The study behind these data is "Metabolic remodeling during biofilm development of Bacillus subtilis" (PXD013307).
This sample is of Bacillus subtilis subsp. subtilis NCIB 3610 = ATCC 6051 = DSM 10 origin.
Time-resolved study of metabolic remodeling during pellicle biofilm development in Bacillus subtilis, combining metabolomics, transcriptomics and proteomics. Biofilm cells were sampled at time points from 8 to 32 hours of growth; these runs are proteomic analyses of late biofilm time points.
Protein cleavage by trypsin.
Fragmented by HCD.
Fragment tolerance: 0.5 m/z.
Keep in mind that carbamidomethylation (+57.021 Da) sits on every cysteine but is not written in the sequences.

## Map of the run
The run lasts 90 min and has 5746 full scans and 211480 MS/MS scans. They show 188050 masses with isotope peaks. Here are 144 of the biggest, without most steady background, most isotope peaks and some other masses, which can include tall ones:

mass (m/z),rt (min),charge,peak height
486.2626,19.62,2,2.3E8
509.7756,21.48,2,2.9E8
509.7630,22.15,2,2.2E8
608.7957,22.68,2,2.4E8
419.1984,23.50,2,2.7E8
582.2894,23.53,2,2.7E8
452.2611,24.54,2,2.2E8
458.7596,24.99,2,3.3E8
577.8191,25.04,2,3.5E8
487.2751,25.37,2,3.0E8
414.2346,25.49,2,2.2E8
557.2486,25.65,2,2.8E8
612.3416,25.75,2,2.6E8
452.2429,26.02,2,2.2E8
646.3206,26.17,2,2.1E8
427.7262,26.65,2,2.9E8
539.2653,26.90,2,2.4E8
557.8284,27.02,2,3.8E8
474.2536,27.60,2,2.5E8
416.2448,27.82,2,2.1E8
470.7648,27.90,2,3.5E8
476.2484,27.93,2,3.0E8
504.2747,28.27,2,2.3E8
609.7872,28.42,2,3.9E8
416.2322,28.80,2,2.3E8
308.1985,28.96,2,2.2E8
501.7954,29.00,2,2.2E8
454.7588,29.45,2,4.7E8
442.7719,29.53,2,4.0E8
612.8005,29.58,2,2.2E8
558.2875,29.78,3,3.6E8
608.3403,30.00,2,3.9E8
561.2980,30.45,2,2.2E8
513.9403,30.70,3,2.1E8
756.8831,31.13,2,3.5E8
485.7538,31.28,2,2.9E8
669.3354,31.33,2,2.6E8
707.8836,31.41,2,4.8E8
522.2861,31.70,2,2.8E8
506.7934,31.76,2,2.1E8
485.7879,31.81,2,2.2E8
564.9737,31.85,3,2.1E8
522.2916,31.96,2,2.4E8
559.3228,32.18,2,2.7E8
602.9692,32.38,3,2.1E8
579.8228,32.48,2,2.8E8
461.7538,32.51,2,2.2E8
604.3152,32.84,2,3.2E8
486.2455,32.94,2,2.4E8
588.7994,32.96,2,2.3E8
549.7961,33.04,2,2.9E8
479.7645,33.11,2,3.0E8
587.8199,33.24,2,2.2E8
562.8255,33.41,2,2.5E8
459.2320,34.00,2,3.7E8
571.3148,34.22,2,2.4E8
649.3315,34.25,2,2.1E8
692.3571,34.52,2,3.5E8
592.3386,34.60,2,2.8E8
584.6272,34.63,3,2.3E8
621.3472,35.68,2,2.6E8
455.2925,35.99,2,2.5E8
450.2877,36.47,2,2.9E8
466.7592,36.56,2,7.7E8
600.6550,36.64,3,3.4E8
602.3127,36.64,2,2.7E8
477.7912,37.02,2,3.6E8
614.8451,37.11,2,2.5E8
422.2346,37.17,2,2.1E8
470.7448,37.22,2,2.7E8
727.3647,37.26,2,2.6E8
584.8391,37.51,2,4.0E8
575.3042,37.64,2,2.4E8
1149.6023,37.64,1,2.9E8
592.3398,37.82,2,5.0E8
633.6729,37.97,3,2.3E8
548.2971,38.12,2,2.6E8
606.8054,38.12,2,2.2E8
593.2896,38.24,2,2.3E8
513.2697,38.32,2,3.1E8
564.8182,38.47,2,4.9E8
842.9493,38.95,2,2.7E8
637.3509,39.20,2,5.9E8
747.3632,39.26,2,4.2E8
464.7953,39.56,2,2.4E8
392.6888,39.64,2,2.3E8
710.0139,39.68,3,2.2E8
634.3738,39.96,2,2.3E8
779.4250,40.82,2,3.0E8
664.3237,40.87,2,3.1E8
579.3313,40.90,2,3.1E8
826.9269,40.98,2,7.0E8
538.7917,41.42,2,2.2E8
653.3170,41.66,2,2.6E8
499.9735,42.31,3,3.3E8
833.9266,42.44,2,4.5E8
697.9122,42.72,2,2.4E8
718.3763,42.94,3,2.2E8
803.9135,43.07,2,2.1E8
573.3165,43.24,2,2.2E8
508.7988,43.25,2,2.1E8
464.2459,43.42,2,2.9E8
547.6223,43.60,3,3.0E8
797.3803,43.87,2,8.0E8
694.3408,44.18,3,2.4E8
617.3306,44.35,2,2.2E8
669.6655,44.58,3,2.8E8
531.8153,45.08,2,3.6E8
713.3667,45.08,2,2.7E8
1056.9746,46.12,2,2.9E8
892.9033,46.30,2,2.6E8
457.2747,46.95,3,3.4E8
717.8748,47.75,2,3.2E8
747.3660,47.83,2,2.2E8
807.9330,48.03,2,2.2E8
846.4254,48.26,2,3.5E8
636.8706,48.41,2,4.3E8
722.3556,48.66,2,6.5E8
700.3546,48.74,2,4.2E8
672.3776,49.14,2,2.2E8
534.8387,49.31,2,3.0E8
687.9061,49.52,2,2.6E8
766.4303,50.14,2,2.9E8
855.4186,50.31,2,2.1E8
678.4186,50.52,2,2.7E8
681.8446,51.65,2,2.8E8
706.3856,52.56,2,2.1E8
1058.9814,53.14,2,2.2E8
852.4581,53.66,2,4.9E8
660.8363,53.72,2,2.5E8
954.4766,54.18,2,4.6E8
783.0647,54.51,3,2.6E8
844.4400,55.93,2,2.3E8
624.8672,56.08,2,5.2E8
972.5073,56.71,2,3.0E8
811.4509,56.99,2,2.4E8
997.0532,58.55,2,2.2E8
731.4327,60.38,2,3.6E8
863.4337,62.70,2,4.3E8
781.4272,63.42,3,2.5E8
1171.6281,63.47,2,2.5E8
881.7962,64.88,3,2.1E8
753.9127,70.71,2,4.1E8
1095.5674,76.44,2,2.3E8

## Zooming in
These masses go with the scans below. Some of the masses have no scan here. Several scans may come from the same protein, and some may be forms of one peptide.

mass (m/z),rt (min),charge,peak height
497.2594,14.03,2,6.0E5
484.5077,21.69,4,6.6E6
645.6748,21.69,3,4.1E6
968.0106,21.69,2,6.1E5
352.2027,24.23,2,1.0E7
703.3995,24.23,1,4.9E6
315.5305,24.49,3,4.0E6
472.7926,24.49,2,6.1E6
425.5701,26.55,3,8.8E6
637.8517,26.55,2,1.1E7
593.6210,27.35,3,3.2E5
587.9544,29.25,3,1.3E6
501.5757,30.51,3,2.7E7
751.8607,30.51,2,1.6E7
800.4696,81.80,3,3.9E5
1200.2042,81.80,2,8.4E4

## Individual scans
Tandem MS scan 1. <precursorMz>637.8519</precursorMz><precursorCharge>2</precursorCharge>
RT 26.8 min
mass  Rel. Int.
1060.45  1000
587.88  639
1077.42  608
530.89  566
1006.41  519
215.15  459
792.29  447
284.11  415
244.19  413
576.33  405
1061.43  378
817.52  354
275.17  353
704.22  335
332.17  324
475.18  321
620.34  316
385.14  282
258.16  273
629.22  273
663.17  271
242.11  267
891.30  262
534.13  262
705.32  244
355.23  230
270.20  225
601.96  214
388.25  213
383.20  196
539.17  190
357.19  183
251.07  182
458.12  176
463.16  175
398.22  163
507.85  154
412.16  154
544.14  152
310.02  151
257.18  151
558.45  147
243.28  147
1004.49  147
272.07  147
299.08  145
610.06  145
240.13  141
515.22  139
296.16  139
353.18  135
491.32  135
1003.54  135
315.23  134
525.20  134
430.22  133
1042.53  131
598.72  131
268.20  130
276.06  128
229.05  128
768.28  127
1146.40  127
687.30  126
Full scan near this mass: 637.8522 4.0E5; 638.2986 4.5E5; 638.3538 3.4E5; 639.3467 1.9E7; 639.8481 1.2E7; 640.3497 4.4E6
Ion assignments: 275.17: y2, 388.25: y3, 475.18: y4, 576.33: y5, 704.22: y6, 817.52: y7, 1003.54: y9, 1060.45: y10, 530.89: y10(2+), 215.15: b2, 272.07: b3, 458.12: b5, 257.18: y2-18, 258.16: y2-17, 1042.53: y10-18, 244.19: a3, 430.22: a5, 1061.43: y10 iso1
ID: DVGGELQTSIKK [firm, 99%]

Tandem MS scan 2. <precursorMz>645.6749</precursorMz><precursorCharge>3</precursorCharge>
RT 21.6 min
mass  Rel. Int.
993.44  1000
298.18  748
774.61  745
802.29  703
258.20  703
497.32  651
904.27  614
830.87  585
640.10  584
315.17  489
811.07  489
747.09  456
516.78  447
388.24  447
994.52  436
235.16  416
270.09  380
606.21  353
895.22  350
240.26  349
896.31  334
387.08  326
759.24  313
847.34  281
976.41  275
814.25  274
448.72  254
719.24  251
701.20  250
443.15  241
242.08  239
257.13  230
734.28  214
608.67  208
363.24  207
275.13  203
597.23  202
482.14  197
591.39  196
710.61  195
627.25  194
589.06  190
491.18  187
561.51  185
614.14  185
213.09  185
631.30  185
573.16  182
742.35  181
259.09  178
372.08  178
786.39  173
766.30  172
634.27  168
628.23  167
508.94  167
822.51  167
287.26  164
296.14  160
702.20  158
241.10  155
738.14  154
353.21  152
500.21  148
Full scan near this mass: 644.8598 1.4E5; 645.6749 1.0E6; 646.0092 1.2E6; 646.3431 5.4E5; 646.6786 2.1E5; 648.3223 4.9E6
Ion assignments: 275.13: y2, 388.24: y3, 631.30: y5, 759.24: y6, 448.72: y7(2+), 993.44: y8, 497.32: y8(2+), 561.51: y9(2+), 747.09: y12(2+), 811.07: y13(2+), 904.27: y14(2+), 315.17: b2, 443.15: b3, 701.20: b5, 589.06: b9(2+), 774.61: b12(2+), 516.78: b12(3+), 830.87: b13(2+), 895.22: b14(2+), 257.13: y2-18, 742.35: y6-17, 976.41: y8-17, 786.39: a6, 994.52: y8 iso1
ID: KWQEEIKPHQQDLQK [firm, 99%]

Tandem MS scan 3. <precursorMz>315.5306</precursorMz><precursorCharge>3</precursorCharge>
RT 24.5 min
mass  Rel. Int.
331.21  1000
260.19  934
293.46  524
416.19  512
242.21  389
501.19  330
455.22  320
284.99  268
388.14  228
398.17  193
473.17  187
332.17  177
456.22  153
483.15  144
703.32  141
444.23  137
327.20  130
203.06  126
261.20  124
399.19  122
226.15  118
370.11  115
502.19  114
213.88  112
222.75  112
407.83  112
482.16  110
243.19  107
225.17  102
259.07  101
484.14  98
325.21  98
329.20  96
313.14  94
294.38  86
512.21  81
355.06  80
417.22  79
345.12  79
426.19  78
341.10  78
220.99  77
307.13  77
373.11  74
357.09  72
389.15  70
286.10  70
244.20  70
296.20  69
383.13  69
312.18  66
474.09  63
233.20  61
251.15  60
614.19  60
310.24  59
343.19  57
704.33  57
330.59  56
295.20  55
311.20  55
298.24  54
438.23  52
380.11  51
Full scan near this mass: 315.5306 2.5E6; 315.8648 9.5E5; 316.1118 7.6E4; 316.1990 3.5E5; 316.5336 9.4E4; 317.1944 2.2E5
Ion assignments: 260.19: y2, 331.21: y3, 703.32: y7, 416.19: y8(2+), 329.20: b3, 501.19: b5, 313.14: y3-18, 312.18: b3-17, 222.75: y4(2+) or b4(2+), 444.23: y4 or b4, 502.19: b5 iso1, 704.33: y7 iso1
ID: LKSDGLALK [firm, 99%]

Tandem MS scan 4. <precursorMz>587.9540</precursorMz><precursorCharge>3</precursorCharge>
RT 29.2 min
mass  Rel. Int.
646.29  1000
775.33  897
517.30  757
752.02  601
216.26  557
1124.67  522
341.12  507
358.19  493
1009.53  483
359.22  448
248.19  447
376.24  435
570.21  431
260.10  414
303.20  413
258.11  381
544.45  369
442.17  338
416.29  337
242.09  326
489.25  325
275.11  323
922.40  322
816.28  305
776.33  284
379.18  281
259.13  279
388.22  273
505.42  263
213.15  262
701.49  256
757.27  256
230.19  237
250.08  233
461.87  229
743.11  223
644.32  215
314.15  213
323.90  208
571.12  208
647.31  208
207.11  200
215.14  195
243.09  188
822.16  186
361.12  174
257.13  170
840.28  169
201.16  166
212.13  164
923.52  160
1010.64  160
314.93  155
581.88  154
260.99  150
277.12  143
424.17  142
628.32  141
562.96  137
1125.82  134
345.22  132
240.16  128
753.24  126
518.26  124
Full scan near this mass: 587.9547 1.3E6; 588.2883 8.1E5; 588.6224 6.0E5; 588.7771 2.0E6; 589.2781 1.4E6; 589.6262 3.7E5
Ion assignments: 303.20: y2, 416.29: y3, 517.30: y4, 646.29: y5, 323.90: y5(2+), 775.33: y6, 388.22: y6(2+), 922.40: y7, 461.87: y7(2+), 1009.53: y8, 505.42: y8(2+), 562.96: y9(2+), 644.32: y10(2+), 701.49: y11(2+), 752.02: y12(2+), 816.28: y13(2+), 544.45: y13(3+), 260.10: b2, 361.12: b3, 840.28: b7, 628.32: y5-18, 242.09: b2-18, 581.88: parent-18(3+), 518.26: y4 iso1, 647.31: y5 iso1, 776.33: y6 iso1, 923.52: y7 iso1, 1010.64: y8 iso1
ID: MKTNYDSFEETIKR [firm, 99%]

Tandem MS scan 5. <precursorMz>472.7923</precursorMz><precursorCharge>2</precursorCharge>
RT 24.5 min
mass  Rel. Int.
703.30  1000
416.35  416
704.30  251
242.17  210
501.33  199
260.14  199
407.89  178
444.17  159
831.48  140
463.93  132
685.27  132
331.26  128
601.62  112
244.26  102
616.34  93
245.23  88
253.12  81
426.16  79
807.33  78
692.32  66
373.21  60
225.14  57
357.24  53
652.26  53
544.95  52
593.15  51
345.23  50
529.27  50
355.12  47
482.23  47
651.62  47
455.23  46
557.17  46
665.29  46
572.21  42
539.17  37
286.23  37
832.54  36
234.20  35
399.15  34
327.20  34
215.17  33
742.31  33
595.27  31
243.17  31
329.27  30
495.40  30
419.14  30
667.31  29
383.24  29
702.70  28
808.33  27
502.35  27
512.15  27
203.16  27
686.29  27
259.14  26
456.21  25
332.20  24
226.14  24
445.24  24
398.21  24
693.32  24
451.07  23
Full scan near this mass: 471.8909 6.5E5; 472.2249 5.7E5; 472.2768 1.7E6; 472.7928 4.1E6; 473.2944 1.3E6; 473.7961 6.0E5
Same neutral mass as scan 3, at another charge and at about the same time. The peaks in common include scan 3's b3, y2, y3, y7 and y8(2+).
Ion assignments: 260.14: y2, 331.26: y3, 501.33: y5, 616.34: y6, 703.30: y7, 831.48: y8, 416.35: y8(2+), 242.17: b2, 329.27: b3, 444.17: b4, 685.27: b7, 225.14: b2-17, 426.16: b4-18, 667.31: b7-18, 463.93: parent-18(2+), 445.24: b4 iso1, 502.35: y5 iso1, 704.30: y7 iso1, 832.54: y8 iso1
ID: LKSDGLALK [firm, 99%]

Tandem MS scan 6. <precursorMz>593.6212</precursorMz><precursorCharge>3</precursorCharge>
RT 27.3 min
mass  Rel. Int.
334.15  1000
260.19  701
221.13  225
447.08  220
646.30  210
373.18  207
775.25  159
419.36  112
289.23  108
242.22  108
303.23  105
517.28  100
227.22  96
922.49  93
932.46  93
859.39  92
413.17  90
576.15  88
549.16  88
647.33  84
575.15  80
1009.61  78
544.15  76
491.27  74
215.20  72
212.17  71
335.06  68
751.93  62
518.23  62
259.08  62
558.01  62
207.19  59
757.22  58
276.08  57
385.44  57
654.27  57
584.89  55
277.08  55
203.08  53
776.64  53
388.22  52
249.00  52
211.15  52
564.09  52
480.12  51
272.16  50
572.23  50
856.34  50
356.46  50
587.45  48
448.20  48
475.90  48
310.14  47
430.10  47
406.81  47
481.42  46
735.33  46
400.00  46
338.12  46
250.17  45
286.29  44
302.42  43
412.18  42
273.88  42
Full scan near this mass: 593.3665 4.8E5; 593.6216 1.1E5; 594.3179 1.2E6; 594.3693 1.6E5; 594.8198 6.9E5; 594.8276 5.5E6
Ion assignments: 303.23: y2, 517.28: y4, 646.30: y5, 775.25: y6, 922.49: y7, 1009.61: y8, 751.93: y12(2+), 276.08: b2, 491.27: b4, 654.27: b5, 856.34: b7, 647.33: y5 iso1
ID: M[+15.9949]KTNYDSFEETIKR selected as M+1 [firm, 99%]

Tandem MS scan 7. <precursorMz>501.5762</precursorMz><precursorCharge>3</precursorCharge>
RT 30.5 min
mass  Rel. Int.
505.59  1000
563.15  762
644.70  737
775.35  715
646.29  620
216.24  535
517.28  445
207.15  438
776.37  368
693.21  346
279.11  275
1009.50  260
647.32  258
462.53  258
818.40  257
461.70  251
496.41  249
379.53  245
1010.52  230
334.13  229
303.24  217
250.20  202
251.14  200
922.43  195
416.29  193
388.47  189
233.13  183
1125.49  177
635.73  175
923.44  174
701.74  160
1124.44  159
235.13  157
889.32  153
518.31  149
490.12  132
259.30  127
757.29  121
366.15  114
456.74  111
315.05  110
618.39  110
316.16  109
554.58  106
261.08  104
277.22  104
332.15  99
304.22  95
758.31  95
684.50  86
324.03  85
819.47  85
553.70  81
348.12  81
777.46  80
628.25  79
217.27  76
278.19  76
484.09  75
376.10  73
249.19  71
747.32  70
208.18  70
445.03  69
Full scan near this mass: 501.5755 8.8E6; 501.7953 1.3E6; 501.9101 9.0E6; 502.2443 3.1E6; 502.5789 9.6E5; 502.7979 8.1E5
Relative to scan 4, the neutral mass is about 259.13 Da lighter. Recurring here: scan 4's y5, y6, y6(2+), y7, y7(2+), y8, y8(2+) and y10(2+).
Ion assignments: 303.24: y2, 416.29: y3, 517.28: y4, 646.29: y5, 775.35: y6, 388.47: y6(2+), 922.43: y7, 461.70: y7(2+), 1009.50: y8, 505.59: y8(2+), 1124.44: y9, 644.70: y10(2+), 628.25: y5-18, 496.41: y8-18(2+), 259.30: y4(2+) or y6(3+), 563.15: y9(2+) or b5-18, 518.31: y4 iso1, 647.32: y5 iso1, 776.37: y6 iso1
ID: TNYDSFEETIKR [firm, 99%]

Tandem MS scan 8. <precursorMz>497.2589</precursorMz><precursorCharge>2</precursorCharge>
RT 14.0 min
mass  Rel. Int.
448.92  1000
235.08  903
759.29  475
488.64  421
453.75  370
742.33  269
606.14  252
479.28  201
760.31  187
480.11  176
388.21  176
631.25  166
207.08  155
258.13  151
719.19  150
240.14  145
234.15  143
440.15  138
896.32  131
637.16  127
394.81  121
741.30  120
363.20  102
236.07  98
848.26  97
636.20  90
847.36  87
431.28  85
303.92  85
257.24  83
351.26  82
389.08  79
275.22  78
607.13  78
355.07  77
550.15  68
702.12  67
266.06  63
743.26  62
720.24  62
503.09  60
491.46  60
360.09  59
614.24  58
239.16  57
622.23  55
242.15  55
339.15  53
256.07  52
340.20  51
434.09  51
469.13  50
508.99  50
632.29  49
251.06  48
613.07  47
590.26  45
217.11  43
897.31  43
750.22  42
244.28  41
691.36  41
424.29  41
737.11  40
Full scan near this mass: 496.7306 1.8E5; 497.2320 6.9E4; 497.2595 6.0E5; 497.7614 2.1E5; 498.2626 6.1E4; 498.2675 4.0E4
Relative to scan 2, this peptide measures about 941.50 Da lighter. The peaks in common include that scan's y2, y3, y5, y6 and y7(2+).
Ion assignments: 275.22: y2, 388.21: y3, 631.25: y5, 759.29: y6, 896.32: y7, 448.92: y7(2+), 235.08: b2, 363.20: b3, 606.14: b5, 719.19: b6, 847.36: b7, 258.13: y2-17, 614.24: y5-17, 741.30: y6-18, 742.33: y6-17, 217.11: b2-18, 207.08: a2, 488.64: parent-18(2+), 607.13: b5 iso1, 632.29: y5 iso1, 720.24: b6 iso1, 743.26: y6-17 iso1, 760.31: y6 iso1, 897.31: y7 iso1
ID: PHQQDLQK [firm, 99%]

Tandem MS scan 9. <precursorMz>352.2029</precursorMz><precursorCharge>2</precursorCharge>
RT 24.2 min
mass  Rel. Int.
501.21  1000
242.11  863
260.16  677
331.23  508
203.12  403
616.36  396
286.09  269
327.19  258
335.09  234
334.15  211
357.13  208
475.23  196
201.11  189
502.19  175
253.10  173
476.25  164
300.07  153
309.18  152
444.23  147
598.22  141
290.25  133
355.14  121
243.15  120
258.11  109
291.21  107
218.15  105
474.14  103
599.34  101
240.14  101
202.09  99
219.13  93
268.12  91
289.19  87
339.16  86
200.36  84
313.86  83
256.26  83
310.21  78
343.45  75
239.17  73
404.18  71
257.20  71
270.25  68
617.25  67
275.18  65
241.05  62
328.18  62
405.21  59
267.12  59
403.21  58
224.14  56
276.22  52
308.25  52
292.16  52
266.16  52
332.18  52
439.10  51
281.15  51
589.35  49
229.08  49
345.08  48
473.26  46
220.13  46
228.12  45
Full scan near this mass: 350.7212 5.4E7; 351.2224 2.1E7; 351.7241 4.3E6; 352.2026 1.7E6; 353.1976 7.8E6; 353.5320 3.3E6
Against scan 5, this peptide measures about 241.18 Da lighter. Recurring here: that scan's y2, y3, y5 and y6. Shifted by that mass: that scan's b4 to 203.12 (b2 here).
Ion assignments: 260.16: y2, 331.23: y3, 501.21: y5, 616.36: y6, 203.12: b2, 355.14: b4-18, 242.11: b3-18 or y2-18, 444.23: b5 or y4, 502.19: y5 iso1, 617.25: y6 iso1
ID: SDGLALK [good, 95%]

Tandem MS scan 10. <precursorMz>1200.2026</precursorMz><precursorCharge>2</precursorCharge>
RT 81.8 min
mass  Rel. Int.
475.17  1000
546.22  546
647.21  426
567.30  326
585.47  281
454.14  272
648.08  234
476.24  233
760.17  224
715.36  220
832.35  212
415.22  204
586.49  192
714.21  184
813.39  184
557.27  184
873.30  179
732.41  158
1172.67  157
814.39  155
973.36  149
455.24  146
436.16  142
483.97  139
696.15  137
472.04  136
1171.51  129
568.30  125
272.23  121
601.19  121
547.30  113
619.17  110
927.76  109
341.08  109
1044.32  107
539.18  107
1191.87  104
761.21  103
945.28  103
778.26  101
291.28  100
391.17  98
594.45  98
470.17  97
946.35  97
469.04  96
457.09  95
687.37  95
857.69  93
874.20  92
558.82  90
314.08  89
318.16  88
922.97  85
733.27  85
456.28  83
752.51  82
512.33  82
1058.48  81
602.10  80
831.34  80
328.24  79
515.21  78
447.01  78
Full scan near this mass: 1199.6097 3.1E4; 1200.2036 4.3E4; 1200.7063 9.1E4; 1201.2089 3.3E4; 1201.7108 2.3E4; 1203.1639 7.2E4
Ion assignments: 291.28: y3, 475.17: y5, 546.22: y6, 647.21: y7, 760.17: y8, 873.30: y9, 314.08: b3, 415.22: b4, 472.04: b5, 585.47: b6, 732.41: b7, 831.34: b8, 945.28: b10, 1058.48: b11, 454.14: b5-18, 567.30: b6-18, 714.21: b7-18, 813.39: b8-18, 557.27: a6, 1171.51: y13 or b12, 476.24: y5 iso1, 547.30: y6 iso1, 568.30: b6-18 iso1, 648.08: y7 iso1, 733.27: b7 iso1, 761.21: y8 iso1, 874.20: y9 iso1
ID: SLLTGLFVGGIIGGAAVLLTAPSSGK [firm, 99%]

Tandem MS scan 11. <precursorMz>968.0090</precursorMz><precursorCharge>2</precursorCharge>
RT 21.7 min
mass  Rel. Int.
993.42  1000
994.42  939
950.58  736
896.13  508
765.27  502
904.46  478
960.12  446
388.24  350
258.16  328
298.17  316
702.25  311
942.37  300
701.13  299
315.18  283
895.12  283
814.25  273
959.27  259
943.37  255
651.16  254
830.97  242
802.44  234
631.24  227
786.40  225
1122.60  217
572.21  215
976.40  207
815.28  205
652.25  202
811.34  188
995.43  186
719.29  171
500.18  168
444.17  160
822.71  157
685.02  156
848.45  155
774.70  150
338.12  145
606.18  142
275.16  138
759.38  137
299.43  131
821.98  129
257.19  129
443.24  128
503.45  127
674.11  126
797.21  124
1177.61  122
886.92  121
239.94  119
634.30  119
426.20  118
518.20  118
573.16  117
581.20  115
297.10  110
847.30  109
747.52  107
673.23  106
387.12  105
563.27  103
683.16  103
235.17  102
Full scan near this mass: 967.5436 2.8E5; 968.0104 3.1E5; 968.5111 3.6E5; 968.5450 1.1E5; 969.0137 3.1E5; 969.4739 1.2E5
Same neutral mass as scan 2, at another charge and at about the same time. Shared peaks include scan 2's b2, b3, b5, y2, y3, y5, y6 and y8.
Ion assignments: 275.16: y2, 388.24: y3, 631.24: y5, 759.38: y6, 896.13: y7, 993.42: y8, 315.18: b2, 443.24: b3, 572.21: b4, 701.13: b5, 814.25: b6, 942.37: b7, 976.40: y8-17, 297.10: b2-18, 298.17: b2-17, 426.20: b3-17, 683.16: b5-18, 797.21: b6-17, 786.40: a6
ID: KWQEEIKPHQQDLQK [firm, 99%]

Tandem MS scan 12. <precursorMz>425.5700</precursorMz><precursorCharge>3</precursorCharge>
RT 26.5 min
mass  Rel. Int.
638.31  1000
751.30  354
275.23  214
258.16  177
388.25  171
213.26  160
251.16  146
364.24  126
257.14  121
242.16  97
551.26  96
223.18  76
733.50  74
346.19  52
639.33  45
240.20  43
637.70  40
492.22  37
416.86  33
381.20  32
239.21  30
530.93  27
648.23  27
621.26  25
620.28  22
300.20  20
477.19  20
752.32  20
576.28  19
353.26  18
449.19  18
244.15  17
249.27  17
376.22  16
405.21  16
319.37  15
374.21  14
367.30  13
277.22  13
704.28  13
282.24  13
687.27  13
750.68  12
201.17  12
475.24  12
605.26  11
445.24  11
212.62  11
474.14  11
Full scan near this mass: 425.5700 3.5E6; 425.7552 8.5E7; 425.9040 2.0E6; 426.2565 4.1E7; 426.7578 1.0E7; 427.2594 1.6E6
The same neutral mass as scan 1, at another charge and at about the same time. Recurring here: scan 1's y2, y3 and y10(2+).
Ion assignments: 275.23: y2, 388.25: y3, 530.93: y10(2+), 257.14: y2-18, 258.16: y2-17
ID: DVGGELQTSIKK [good, 90%]

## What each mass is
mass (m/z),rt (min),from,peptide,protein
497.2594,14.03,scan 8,PHQQDLQK,yhaH
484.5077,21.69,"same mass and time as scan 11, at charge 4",KWQEEIKPHQQDLQK,yhaH
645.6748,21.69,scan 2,KWQEEIKPHQQDLQK,yhaH
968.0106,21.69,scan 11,KWQEEIKPHQQDLQK,yhaH
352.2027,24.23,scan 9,SDGLALK,yhaH
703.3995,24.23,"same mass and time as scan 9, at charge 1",SDGLALK,yhaH
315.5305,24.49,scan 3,LKSDGLALK,yhaH
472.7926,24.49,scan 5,LKSDGLALK,yhaH
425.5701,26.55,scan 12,DVGGELQTSIKK,yhaH
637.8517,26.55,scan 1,DVGGELQTSIKK,yhaH
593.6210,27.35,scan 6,M[+15.9949]KTNYDSFEETIKR selected as M+1,yhaH
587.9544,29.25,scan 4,MKTNYDSFEETIKR,yhaH
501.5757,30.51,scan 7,TNYDSFEETIKR,yhaH
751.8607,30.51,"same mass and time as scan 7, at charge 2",TNYDSFEETIKR,yhaH
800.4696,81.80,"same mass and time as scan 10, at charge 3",SLLTGLFVGGIIGGAAVLLTAPSSGK,yhaH
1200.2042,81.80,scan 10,SLLTGLFVGGIIGGAAVLLTAPSSGK,yhaH

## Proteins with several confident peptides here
- Scans 1, 2, 3, 4, 5, 6, 7, 8, 9, 10, 11 and 12: 8 peptides of Uncharacterized membrane protein YhaH (yhaH, O07516). These scans cover residues 6-31, 37-59 and 75-100 of its 118 residues.